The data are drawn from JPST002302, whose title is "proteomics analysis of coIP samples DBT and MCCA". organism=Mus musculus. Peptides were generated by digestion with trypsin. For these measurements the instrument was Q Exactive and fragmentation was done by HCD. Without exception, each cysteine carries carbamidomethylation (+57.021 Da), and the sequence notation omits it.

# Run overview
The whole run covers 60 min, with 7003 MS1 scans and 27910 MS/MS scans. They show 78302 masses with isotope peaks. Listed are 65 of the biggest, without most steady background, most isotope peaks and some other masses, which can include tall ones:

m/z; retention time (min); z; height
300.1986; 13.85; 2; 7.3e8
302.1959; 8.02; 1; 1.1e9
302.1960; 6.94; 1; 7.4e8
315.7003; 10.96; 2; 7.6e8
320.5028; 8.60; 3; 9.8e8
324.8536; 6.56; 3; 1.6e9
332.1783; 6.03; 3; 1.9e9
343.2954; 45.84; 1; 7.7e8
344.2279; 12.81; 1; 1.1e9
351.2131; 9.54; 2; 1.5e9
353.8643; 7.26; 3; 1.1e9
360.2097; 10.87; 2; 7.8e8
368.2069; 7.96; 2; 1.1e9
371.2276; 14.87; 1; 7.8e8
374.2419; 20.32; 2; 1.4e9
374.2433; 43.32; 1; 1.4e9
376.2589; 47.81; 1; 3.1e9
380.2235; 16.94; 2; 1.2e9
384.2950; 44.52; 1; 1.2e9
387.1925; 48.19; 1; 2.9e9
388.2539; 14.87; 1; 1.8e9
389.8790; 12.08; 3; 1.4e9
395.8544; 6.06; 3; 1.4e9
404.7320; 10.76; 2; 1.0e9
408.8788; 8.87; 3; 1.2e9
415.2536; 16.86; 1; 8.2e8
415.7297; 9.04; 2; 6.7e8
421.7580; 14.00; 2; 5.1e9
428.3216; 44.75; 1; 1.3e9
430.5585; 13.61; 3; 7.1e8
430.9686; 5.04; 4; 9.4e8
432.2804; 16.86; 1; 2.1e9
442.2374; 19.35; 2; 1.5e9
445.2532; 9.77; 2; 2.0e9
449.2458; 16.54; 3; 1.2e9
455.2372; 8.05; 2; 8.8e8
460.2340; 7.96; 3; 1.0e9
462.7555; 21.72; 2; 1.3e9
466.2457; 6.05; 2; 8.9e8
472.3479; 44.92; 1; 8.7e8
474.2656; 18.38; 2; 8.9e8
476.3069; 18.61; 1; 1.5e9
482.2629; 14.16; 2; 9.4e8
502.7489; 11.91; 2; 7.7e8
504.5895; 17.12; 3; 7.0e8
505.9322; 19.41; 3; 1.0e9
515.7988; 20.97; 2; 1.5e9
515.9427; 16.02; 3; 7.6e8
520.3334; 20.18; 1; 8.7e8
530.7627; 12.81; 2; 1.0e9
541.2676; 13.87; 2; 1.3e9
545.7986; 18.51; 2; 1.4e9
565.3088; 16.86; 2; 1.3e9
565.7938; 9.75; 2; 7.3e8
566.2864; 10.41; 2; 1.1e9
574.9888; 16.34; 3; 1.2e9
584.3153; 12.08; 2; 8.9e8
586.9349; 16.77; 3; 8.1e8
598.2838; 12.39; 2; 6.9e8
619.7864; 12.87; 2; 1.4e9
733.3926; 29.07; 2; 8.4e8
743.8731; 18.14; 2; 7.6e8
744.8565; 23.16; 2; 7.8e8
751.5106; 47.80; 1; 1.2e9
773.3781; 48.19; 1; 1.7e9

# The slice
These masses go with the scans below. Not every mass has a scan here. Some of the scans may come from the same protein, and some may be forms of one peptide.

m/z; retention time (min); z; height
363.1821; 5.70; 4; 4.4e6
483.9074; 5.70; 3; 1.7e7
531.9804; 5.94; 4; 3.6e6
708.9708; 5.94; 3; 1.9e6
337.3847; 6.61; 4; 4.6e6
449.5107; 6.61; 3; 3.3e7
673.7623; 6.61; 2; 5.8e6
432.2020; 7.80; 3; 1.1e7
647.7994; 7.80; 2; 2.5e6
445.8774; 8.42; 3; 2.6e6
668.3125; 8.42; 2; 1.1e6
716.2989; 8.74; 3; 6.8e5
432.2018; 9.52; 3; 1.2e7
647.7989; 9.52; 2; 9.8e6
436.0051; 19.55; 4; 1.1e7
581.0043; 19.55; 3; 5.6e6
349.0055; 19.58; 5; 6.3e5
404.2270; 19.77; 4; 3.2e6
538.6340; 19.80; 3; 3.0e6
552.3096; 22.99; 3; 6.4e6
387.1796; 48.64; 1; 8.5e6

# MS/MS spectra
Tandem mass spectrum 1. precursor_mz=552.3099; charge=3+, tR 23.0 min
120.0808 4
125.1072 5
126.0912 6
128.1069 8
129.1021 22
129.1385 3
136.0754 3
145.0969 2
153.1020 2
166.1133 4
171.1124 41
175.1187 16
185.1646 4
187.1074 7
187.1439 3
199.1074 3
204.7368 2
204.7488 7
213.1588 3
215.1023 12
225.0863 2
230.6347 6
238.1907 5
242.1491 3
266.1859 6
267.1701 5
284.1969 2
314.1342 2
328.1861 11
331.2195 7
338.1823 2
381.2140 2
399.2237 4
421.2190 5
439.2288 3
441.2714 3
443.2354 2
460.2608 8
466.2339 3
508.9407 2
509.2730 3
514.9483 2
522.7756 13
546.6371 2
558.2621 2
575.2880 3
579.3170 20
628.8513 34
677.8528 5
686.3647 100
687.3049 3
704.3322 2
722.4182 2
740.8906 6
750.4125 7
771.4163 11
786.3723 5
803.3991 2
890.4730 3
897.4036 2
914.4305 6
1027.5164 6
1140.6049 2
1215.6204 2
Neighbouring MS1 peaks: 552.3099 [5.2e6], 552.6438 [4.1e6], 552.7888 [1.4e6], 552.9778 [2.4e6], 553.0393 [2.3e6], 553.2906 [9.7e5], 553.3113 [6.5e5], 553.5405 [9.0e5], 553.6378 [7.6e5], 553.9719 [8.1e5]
Possible sequences:
  LK[+42.0106]DVLLQVEDERR	0.75
  [+42.0106]-LKDVLLQVEDERR	0.20
From: Myosin-9 (Myh9, Q8VDD5)
Annotated peaks for the first candidate: {"126.09": "immonium K(ac)-NH3", "166.11": "y2++", "175.12": "y1+", "185.16": "int VL-CO", "187.11": "int DV-CO", "213.16": "int VL", "215.10": "int DV", "230.63": "y3++", "242.15": "int LQ", "266.19": "b2-H2O+", "267.17": "b2-NH3+", "284.20": "b2+", "328.19": "int DVL", "331.22": "y2+", "381.21": "b3-H2O+", "399.22": "b3+", "441.27": "int DVLL", "443.24": "y3-NH3+", "460.26": "y3+", "466.23": "y7++", "522.78": "y8++", "546.64": "precursor-NH3+++", "558.26": "y4-NH3+", "575.29": "y4+", "579.32": "y9++", "628.85": "y10++", "677.85": "y11-NH3++", "686.36": "y11++", "687.30": "y5-NH3+", "704.33": "y5+", "771.42": "y12++", "786.37": "y6-NH3+", "803.40": "y6+", "914.43": "y7-NH3+", "1027.52": "y8-NH3+", "1140.60": "y9-NH3+"}

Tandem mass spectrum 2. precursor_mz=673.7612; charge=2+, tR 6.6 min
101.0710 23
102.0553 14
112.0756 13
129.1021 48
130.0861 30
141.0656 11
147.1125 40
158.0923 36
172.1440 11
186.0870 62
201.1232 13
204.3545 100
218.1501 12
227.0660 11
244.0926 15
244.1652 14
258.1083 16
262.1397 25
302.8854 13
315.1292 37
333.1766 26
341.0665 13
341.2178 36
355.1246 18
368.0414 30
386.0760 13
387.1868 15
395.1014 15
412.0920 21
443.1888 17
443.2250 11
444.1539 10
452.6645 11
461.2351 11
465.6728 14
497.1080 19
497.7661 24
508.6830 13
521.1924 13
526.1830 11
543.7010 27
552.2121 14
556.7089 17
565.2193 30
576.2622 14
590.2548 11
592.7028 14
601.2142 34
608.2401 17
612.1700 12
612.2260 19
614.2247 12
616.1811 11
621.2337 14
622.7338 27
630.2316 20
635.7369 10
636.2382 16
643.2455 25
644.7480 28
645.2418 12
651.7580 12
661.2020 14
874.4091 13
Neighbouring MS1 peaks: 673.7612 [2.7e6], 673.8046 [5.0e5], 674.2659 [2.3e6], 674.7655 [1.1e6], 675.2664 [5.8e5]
Possible sequences:
  NAEQFKDQADK + an iron(III) ion in place of three protons (+52.911 Da) (site open)	0.90
From: Myosin-9 (Myh9, Q8VDD5)
Annotated peaks: {"101.07": "immonium Q", "102.06": "immonium E", "129.10": "y1-H2O+", "130.09": "y1-NH3+", "147.11": "y1+", "158.09": "a2+", "186.09": "b2+", "262.14": "y2+", "315.13": "b3+", "333.18": "y3+", "368.04": "int D[+52.9115]QA", "443.19": "b4+", "443.23": "y4-H2O+", "444.15": "y7-NH3++", "461.24": "y4+", "590.25": "b5+"}

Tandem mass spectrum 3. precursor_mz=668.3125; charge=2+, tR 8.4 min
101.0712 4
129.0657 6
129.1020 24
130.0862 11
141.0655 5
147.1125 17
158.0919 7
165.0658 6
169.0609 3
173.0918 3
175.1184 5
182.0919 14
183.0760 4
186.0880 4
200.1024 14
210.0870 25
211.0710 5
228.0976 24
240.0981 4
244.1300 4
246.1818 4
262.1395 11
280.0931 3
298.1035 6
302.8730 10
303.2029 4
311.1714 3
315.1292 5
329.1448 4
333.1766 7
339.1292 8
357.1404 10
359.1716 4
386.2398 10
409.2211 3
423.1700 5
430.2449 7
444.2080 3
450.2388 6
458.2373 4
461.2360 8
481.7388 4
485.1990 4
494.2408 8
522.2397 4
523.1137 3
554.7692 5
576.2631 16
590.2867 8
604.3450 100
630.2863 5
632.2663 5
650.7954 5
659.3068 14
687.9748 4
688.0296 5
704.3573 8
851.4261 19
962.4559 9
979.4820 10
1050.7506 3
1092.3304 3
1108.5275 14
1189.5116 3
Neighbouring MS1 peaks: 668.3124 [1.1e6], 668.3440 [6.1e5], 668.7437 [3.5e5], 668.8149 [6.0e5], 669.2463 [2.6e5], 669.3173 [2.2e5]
Against scan 2, this peptide measures about 10.90 Da lighter. Recurring here: that scan's y1+, y2+, y3+ and y4+.
Possible sequences:
  [+42.0106]-NAEQFKDQADK	0.80
From: Myosin-9 (Myh9, Q8VDD5), if the peptide is right
Annotated peaks: {"101.07": "immonium Q", "129.07": "a1+", "129.10": "y1-H2O+", "130.09": "y1-NH3+", "147.11": "y1+", "200.10": "a2+", "210.09": "b2-H2O+", "211.07": "b2-NH3+", "228.10": "b2+", "244.13": "y2-H2O+", "262.14": "y2+", "315.13": "int DQA", "329.14": "a3+", "333.18": "y3+", "339.13": "b3-H2O+", "357.14": "b3+", "444.21": "y4-NH3+", "461.24": "y4+", "485.20": "b4+", "554.77": "y9++", "576.26": "y5+", "590.29": "y10++", "632.27": "b5+", "659.31": "precursor-H2O++", "704.36": "y6+", "851.43": "y7+", "962.46": "y8-NH3+", "979.48": "y8+", "1108.53": "y9+", "1189.51": "b10+"}

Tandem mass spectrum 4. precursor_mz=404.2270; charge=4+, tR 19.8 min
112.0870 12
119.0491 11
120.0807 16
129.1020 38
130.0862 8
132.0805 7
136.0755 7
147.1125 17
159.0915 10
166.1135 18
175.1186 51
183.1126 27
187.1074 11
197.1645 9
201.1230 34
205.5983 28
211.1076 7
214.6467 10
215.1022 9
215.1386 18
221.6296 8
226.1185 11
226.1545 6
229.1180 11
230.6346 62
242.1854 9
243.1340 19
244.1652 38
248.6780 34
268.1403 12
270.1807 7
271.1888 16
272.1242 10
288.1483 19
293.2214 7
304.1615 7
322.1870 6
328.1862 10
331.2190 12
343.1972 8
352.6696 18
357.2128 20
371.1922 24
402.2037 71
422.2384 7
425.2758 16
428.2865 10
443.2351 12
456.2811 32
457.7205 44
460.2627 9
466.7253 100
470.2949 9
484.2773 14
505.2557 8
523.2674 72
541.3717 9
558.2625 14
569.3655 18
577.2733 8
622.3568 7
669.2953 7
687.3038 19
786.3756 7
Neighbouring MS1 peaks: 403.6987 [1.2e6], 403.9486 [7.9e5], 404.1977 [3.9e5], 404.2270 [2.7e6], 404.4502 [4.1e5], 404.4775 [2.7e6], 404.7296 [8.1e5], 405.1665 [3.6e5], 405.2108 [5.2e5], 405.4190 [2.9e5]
Possible sequences:
  LKDVLLQ[+0.9840]VEDERR	0.99
From: Myosin-9 (Myh9, Q8VDD5)
Annotated peaks: {"112.09": "immonium R-NH3", "166.11": "y2++", "175.12": "y1+", "187.11": "int DV-CO", "201.12": "int Q[+0.9840]V-CO", "215.10": "int DV", "215.14": "int LQ[+0.9840]-CO", "221.63": "y3-H2O++", "229.12": "int Q[+0.9840]V", "230.63": "y3++", "242.19": "b2+", "243.13": "int LQ[+0.9840]", "288.15": "y4++", "328.19": "int DVL", "331.22": "y2+", "343.20": "int KDV", "352.67": "y5++", "357.21": "b3+", "402.20": "y6++", "428.29": "a4+", "443.24": "y3-NH3+", "456.28": "b4+", "457.72": "y7-H2O++", "460.26": "y3+", "466.73": "y7++", "523.27": "y8++", "541.37": "a5+", "558.26": "y4-NH3+", "569.37": "b5+", "687.30": "y5-NH3+", "786.38": "y6-NH3+"}

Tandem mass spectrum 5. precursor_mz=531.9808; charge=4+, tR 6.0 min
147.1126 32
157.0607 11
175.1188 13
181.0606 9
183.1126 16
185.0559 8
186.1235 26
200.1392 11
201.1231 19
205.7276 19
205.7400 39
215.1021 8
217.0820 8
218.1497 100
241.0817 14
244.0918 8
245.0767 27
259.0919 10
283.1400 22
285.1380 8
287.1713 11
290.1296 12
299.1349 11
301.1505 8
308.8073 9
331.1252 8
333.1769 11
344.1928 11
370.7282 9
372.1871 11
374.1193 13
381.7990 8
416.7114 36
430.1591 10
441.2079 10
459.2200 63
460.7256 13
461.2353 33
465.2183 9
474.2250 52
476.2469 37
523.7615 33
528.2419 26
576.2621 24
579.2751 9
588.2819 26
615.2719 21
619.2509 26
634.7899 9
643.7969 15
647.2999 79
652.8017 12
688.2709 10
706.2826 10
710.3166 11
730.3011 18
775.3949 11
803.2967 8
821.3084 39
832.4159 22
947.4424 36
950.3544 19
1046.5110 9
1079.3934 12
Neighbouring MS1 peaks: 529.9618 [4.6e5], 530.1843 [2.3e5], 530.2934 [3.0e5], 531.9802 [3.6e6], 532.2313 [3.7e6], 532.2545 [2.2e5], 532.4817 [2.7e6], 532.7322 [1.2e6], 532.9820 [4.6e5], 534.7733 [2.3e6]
Possible sequences:
  KGTGDCSDEEVDGKADGADAK	0.99
From: Myosin-9 (Myh9, Q8VDD5)
Annotated peaks: {"147.11": "y1+", "186.12": "b2+", "200.14": "y2-H2O+", "201.12": "y2-NH3+", "215.10": "int VD", "217.08": "int DE-CO", "218.15": "y2+", "241.08": "int EE-H2O", "244.09": "int ADG", "245.08": "int DE", "259.09": "int EE", "287.17": "b3+", "301.15": "int DGK", "331.13": "int GTGD", "333.18": "y3+", "344.19": "b4+", "372.19": "int DGKA", "374.12": "int DEE", "416.71": "y9++", "441.21": "b5-H2O+", "459.22": "b5+", "461.24": "y5+", "465.22": "y10-H2O++", "474.23": "y10++", "523.76": "y11++", "576.26": "y6+", "579.28": "y12-H2O++", "588.28": "y12++", "619.25": "b6+", "643.80": "y13-H2O++", "647.30": "y7+", "652.80": "y13++", "688.27": "b7-H2O+", "706.28": "b7+", "710.32": "y14++", "775.39": "y8+", "803.30": "b8-H2O+", "821.31": "b8+", "832.42": "y9+", "947.44": "y10+", "950.35": "b9+", "1046.51": "y11+", "1079.39": "b10+"}

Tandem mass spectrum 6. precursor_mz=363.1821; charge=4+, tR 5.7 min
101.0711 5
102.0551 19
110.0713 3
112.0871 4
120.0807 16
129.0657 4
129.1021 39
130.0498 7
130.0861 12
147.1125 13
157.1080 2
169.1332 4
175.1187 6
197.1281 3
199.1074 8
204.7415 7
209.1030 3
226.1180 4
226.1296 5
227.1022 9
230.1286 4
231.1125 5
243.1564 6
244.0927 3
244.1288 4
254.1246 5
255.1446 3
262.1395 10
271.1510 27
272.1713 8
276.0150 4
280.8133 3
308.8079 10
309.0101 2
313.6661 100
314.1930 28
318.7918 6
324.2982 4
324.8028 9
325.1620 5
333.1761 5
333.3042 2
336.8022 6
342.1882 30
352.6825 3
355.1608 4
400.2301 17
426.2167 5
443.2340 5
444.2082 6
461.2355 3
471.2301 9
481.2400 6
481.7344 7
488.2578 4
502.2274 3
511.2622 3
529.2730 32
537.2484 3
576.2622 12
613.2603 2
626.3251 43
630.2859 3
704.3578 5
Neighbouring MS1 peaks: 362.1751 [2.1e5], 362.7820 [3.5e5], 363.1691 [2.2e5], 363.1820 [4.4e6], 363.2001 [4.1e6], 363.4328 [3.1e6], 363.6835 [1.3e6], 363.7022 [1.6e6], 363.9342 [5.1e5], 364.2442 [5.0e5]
Relative to scan 2, this peptide measures about 103.19 Da heavier. The peaks in common include scan 2's y1+, y2+, y3+ and y4+.
Possible sequences:
  RNAEQFKDQADK	0.99
From: Myosin-9 (Myh9, Q8VDD5)
Annotated peaks: {"101.07": "immonium Q", "102.06": "immonium E", "112.09": "immonium R-NH3", "120.08": "immonium F", "129.10": "y1-H2O+", "130.09": "y1-NH3+", "147.11": "y1+", "243.16": "a2+", "244.13": "y2-H2O+", "254.12": "b2-NH3+", "262.14": "y2+", "271.15": "b2+", "314.19": "a3+", "325.16": "b3-NH3+", "333.18": "y3+", "342.19": "b3+", "352.68": "y6++", "426.22": "y7++", "443.23": "a4+", "444.21": "y4-NH3+", "461.24": "y4+", "471.23": "b4+", "481.24": "y8-H2O++", "481.73": "y8-NH3++", "576.26": "y5+", "704.36": "y6+"}

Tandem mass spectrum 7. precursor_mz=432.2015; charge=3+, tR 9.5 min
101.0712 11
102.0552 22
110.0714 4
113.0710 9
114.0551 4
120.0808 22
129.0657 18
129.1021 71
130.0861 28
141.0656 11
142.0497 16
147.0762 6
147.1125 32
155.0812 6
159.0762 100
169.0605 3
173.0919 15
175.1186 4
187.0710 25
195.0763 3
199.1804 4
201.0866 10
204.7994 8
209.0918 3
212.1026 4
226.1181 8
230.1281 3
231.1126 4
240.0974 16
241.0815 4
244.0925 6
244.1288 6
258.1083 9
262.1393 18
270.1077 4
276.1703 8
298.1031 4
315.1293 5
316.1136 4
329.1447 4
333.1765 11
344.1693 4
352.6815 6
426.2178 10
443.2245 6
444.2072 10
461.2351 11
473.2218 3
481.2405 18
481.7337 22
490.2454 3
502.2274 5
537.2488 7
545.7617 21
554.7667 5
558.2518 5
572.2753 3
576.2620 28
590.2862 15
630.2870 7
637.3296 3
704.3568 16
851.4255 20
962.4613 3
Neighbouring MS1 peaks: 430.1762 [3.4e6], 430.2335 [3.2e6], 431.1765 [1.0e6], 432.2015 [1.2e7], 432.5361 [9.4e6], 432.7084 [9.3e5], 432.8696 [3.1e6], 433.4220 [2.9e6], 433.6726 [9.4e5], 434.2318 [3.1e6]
Compared with scan 2, this peptide measures about 51.93 Da lighter. Recurring here: that scan's y1+, y2+, y3+ and y4+.
Possible sequences:
  N[+0.9840]AEQFKDQADK	0.99
From: Myosin-9 (Myh9, Q8VDD5)
Annotated peaks: {"101.07": "immonium Q", "102.06": "immonium E", "120.08": "immonium F", "129.10": "y1-H2O+", "130.09": "y1-NH3+", "147.11": "y1+", "159.08": "a2+", "169.06": "b2-H2O+", "173.09": "int AE-CO", "187.07": "b2+", "201.09": "int AE", "240.10": "int EQ-H2O", "244.09": "int DQ", "244.13": "y2-H2O+", "258.11": "int EQ", "262.14": "y2+", "276.17": "int FK", "298.10": "b3-H2O+", "315.13": "int DQA", "316.11": "b3+", "329.14": "int AEQ", "333.18": "y3+", "344.17": "y6-NH3++", "352.68": "y6++", "426.22": "y7++", "443.22": "y4-H2O+", "444.21": "y4-NH3+", "461.24": "y4+", "481.24": "y8-H2O++", "481.73": "y8-NH3++", "490.25": "y8++", "545.76": "y9-H2O++", "554.77": "y9++", "558.25": "y5-H2O+", "576.26": "y5+", "590.29": "y10++", "704.36": "y6+", "851.43": "y7+", "962.46": "y8-NH3+"}

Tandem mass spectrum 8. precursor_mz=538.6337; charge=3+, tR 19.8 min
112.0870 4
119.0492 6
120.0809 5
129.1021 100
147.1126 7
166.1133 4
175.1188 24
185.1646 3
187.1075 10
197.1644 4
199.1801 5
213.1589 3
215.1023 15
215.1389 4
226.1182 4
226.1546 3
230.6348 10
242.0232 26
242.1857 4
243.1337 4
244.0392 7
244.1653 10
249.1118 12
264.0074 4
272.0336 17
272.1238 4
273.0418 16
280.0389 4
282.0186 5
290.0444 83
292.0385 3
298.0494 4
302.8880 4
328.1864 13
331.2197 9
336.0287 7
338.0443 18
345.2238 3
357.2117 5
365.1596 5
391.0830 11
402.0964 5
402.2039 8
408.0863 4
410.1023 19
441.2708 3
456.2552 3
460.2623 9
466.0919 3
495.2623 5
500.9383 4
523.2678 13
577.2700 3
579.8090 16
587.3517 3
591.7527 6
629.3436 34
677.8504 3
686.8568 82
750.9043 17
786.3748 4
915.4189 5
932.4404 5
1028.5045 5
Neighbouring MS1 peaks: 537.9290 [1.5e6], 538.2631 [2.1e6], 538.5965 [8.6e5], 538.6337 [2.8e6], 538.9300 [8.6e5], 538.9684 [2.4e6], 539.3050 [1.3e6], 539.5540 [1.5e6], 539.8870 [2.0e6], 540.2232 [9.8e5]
The same neutral mass as scan 4, at another charge and at about the same time. The peaks in common include that scan's b3+, y1+, y2+, y2++, y3+, y3++, y6++ and y8++.
Possible sequences:
  LKDVLLQ[+0.9840]VEDERR	0.99
From: Myosin-9 (Myh9, Q8VDD5)
Annotated peaks: {"112.09": "immonium R-NH3", "166.11": "y2++", "175.12": "y1+", "230.63": "y3++", "242.19": "b2+", "328.19": "int DVL", "331.22": "y2+", "357.21": "b3+", "402.20": "y6++", "441.27": "int DVLL", "460.26": "y3+", "500.94": "y12+++", "523.27": "y8++", "579.81": "y9++", "629.34": "y10++", "677.85": "y11-H2O++", "686.86": "y11++", "750.90": "y12++", "786.37": "y6-NH3+", "915.42": "y7-NH3+", "932.44": "y7+", "1028.50": "y8-NH3+"}

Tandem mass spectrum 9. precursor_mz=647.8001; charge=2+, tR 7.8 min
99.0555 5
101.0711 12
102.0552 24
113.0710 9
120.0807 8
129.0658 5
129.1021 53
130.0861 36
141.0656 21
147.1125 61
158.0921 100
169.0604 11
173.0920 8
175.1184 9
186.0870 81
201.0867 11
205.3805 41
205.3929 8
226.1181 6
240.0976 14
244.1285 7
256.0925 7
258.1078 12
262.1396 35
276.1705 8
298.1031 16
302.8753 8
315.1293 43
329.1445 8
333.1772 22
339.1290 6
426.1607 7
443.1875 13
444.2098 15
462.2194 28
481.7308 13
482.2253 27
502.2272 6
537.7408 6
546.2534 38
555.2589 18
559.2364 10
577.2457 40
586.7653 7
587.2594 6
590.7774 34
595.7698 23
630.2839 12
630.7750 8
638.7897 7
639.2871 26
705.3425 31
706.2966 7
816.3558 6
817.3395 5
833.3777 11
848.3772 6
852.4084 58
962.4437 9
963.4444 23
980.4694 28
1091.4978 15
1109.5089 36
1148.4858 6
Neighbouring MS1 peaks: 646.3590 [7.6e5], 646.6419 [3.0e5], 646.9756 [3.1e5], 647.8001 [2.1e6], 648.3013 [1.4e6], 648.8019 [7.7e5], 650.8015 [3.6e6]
Same neutral mass as scan 7, in a different charge state, but 2 min earlier. A modification may sit on another residue here, which would move the fragments between the two sites. The peaks in common include that scan's y1+, y2+ and y3+.
Possible sequences:
  NAEQFKDQ[+0.9840]ADK	0.99
From: Myosin-9 (Myh9, Q8VDD5)
Annotated peaks: {"101.07": "immonium Q", "102.06": "immonium E", "120.08": "immonium F", "129.10": "y1-H2O+", "130.09": "y1-NH3+", "147.11": "y1+", "158.09": "a2+", "169.06": "b2-NH3+", "173.09": "int AE-CO", "186.09": "b2+", "201.09": "int AE", "240.10": "int EQ-H2O", "244.13": "y2-H2O+", "258.11": "int EQ", "262.14": "y2+", "276.17": "int FK", "298.10": "b3-NH3+", "315.13": "b3+", "329.14": "int AEQ", "333.18": "y3+", "426.16": "b4-NH3+", "443.19": "b4+", "444.21": "y4-H2O+", "462.22": "y4+", "481.73": "y8-H2O++", "482.23": "y8-NH3++", "546.25": "y9-H2O++", "555.26": "y9++", "559.24": "y5-H2O+", "577.25": "y5+", "590.78": "y10++", "638.79": "precursor-H2O++", "639.29": "precursor-NH3++", "705.34": "y6+", "816.36": "b7-NH3+", "833.38": "b7+", "852.41": "y7+", "963.44": "y8-NH3+", "980.47": "y8+", "1091.50": "y9-H2O+", "1109.51": "y9+", "1148.49": "b10+"}

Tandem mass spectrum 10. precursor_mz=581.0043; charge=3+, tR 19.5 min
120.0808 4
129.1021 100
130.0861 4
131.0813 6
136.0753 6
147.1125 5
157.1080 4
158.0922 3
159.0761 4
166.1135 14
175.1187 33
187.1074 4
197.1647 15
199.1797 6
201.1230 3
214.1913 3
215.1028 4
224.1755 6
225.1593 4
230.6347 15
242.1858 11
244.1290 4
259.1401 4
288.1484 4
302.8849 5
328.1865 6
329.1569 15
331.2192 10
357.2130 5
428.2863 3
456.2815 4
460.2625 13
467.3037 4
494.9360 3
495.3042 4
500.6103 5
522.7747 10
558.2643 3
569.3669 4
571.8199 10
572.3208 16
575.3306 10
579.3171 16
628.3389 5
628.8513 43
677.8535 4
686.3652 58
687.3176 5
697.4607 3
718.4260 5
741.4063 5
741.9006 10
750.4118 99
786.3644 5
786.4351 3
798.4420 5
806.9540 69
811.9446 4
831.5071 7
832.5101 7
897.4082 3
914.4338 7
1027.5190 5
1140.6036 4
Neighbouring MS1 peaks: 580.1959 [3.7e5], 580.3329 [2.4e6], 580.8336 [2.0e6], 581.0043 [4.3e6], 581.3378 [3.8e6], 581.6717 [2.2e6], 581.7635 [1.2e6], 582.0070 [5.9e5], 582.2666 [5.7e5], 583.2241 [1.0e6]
Relative to scan 8, the neutral mass is about 127.11 Da heavier. The peaks in common include that scan's y1+, y2+, y2++, y3+ and y3++. Moved by the same mass, divided by the ion's charge: that scan's y11++ to 750.41 (y12++ here).
Possible sequences:
  KLKDVLLQVEDERR	0.99
From: Myosin-9 (Myh9, Q8VDD5)
Annotated peaks: {"157.11": "y1-H2O+", "158.09": "y1-NH3+", "166.11": "y2++", "175.12": "y1+", "187.11": "int DV-CO", "214.19": "a2+", "215.10": "int DV", "224.18": "b2-H2O+", "225.16": "b2-NH3+", "230.63": "y3++", "242.19": "b2+", "244.13": "int KD", "288.15": "y4++", "328.19": "int DVL", "331.22": "y2+", "357.21": "int LKD", "456.28": "int LKDV", "460.26": "y3+", "500.61": "y12+++", "522.77": "y8++", "558.26": "y4-NH3+", "575.33": "precursor-NH3+++", "579.32": "y9++", "628.85": "y10++", "677.85": "y11-NH3++", "686.37": "y11++", "697.46": "b6+", "741.41": "y12-H2O++", "741.90": "y12-NH3++", "750.41": "y12++", "798.44": "y13-NH3++", "806.95": "y13++", "914.43": "y7-NH3+", "1027.52": "y8-NH3+", "1140.60": "y9-NH3+"}

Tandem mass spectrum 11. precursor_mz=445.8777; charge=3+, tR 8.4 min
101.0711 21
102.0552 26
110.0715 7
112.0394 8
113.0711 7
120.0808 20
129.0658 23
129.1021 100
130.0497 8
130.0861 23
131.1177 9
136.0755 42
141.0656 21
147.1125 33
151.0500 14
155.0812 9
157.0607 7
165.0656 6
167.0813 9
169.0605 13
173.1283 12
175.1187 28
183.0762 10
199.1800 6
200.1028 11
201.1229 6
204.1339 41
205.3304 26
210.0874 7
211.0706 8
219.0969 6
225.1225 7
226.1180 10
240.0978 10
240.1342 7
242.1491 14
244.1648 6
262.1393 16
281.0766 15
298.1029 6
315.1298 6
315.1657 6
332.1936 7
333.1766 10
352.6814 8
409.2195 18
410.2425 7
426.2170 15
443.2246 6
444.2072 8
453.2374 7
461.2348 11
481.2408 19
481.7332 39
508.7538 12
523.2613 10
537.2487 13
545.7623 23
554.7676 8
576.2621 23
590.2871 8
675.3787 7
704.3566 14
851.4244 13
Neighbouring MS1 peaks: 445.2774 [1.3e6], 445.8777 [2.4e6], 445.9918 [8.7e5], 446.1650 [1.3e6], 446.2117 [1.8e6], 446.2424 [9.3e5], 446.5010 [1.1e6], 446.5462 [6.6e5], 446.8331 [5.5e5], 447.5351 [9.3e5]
Compared with scan 2, the neutral mass is about 10.90 Da lighter. Recurring here: that scan's y1+, y2+, y3+ and y4+.
Possible sequences:
  [+42.0106]-NAEQFKDQADK	0.85
From: Myosin-9 (Myh9, Q8VDD5)
Annotated peaks: {"101.07": "immonium Q", "102.06": "immonium E", "120.08": "immonium F", "129.07": "a1+", "129.10": "y1-H2O+", "130.09": "y1-NH3+", "147.11": "y1+", "157.06": "b1+", "200.10": "a2+", "210.09": "b2-H2O+", "211.07": "b2-NH3+", "262.14": "y2+", "315.13": "int DQA", "315.17": "y3-H2O+", "333.18": "y3+", "352.68": "y6++", "426.22": "y7++", "443.22": "y4-H2O+", "444.21": "y4-NH3+", "461.23": "y4+", "481.24": "y8-H2O++", "481.73": "y8-NH3++", "545.76": "y9-H2O++", "554.77": "y9++", "576.26": "y5+", "590.29": "y10++", "704.36": "y6+", "851.42": "y7+"}

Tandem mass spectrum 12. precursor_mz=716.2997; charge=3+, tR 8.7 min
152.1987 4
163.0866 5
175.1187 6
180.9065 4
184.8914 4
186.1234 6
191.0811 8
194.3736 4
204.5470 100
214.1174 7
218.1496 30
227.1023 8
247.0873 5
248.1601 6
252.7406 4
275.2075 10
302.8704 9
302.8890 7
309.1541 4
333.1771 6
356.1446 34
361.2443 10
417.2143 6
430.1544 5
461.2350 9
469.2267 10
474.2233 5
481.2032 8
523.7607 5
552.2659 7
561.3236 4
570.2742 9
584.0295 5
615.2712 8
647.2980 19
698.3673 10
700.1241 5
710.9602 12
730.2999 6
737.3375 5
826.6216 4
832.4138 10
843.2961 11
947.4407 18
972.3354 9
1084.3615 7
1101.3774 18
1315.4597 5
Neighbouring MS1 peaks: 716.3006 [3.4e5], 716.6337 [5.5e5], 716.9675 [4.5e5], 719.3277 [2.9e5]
Relative to scan 5, this peptide measures about 21.98 Da heavier. Shared peaks include scan 5's y2+, y3+, y5+, y7+, y9+, y10+, y10++ and y11++. Shifted by that mass: that scan's b5+ to 481.20, b8+ to 843.30, b9+ to 972.34, b10+ to 1101.38.
Possible sequences:
  KGTGDCSDEEVDGKADGADAK with a sodium ion in place of a proton (+21.982 Da); the site is not settled	0.90
From: Myosin-9 (Myh9, Q8VDD5)
Annotated peaks: {"186.12": "b2+", "218.15": "y2+", "333.18": "y3+", "461.24": "y5+", "474.22": "y10++", "481.20": "b5+", "523.76": "y11++", "647.30": "y7+", "832.41": "y9+", "843.30": "b8+", "947.44": "y10+", "972.34": "b9+", "1084.36": "b10-NH3+", "1101.38": "b10+", "1315.46": "b12+"}

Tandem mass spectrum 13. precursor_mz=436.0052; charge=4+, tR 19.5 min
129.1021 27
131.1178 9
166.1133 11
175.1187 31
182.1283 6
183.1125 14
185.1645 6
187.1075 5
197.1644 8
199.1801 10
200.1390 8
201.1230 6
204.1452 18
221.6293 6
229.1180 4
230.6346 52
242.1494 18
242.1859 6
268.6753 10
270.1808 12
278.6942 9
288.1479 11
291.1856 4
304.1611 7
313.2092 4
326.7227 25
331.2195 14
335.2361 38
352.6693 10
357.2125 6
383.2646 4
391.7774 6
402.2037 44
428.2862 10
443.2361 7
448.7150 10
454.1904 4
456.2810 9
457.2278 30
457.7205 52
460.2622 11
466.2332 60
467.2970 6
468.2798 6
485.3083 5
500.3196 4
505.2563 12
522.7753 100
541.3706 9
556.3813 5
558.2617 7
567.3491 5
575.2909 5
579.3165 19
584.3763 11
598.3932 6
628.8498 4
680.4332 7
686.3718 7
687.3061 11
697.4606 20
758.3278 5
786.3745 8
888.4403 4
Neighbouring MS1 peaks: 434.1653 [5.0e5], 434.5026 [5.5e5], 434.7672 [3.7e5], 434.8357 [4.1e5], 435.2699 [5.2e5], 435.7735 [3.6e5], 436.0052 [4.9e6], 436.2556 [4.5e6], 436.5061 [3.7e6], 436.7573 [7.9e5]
Same neutral mass as scan 10, at another charge and at about the same time. Recurring here: that scan's y2+, y2++, y3+, y3++, y4++, y8++, y9++ and y10++.
Possible sequences:
  KLKDVLLQVEDERR	0.99
From: Myosin-9 (Myh9, Q8VDD5)
Annotated peaks: {"166.11": "y2++", "175.12": "y1+", "201.12": "int VE-CO", "221.63": "y3-H2O++", "229.12": "int VE", "230.63": "y3++", "242.15": "int LQ", "242.19": "b2+", "288.15": "y4++", "313.21": "y2-H2O+", "331.22": "y2+", "352.67": "y5++", "357.21": "int LKD", "402.20": "y6++", "443.24": "y3-NH3+", "456.28": "int LKDV", "457.23": "y7-H2O++", "457.72": "y7-NH3++", "460.26": "y3+", "466.23": "y7++", "467.30": "b4-H2O+", "468.28": "b4-NH3+", "485.31": "b4+", "522.78": "y8++", "556.38": "a5+", "558.26": "y4-NH3+", "567.35": "b5-NH3+", "575.29": "y4+", "579.32": "y9++", "584.38": "b5+", "628.85": "y10++", "680.43": "b6-NH3+", "687.31": "y5-NH3+", "697.46": "b6+", "786.37": "y6-NH3+"}

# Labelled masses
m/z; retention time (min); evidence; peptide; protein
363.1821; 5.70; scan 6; RNAEQFKDQADK; Myh9
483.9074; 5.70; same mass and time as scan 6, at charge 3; RNAEQFKDQADK; Myh9
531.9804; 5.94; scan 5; KGTGDCSDEEVDGKADGADAK; Myh9
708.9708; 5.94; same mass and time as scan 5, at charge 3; KGTGDCSDEEVDGKADGADAK; Myh9
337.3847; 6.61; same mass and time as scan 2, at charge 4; NAEQFKDQADK with an iron(III) ion in place of three protons (+52.911 Da); the site is not settled; Myh9
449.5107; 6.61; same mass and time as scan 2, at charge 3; NAEQFKDQADK with an iron(III) ion in place of three protons (+52.911 Da) (unlocalised); Myh9
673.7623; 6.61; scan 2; NAEQFKDQADK with an iron(III) ion in place of three protons (+52.911 Da); the site is not settled; Myh9
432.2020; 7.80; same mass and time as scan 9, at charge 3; NAEQFKDQ[+0.9840]ADK; Myh9
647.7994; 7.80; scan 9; NAEQFKDQ[+0.9840]ADK; Myh9
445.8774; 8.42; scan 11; [+42.0106]-NAEQFKDQADK; Myh9
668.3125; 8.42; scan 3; [+42.0106]-NAEQFKDQADK (uncertain); Myh9, if the peptide is right
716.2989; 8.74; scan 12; KGTGDCSDEEVDGKADGADAK with a sodium ion in place of a proton (+21.982 Da); the site is not settled; Myh9
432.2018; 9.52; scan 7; N[+0.9840]AEQFKDQADK; Myh9
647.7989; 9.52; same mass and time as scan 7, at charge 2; N[+0.9840]AEQFKDQADK; Myh9
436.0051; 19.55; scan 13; KLKDVLLQVEDERR; Myh9
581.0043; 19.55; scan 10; KLKDVLLQVEDERR; Myh9
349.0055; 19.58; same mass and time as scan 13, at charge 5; KLKDVLLQVEDERR; Myh9
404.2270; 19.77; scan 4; LKDVLLQ[+0.9840]VEDERR; Myh9
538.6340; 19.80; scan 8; LKDVLLQ[+0.9840]VEDERR; Myh9
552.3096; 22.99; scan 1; LK[+42.0106]DVLLQVEDERR (site uncertain); Myh9
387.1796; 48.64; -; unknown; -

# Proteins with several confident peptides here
- Scans 1, 2, 4, 5, 6, 7, 8, 9, 10, 11, 12 and 13: 5 peptides of Myosin-9 (Myh9, Q8VDD5). These scans cover residues 1843-1867 and 1937-1957 of its 1960 residues. Scan 3 may belong here too.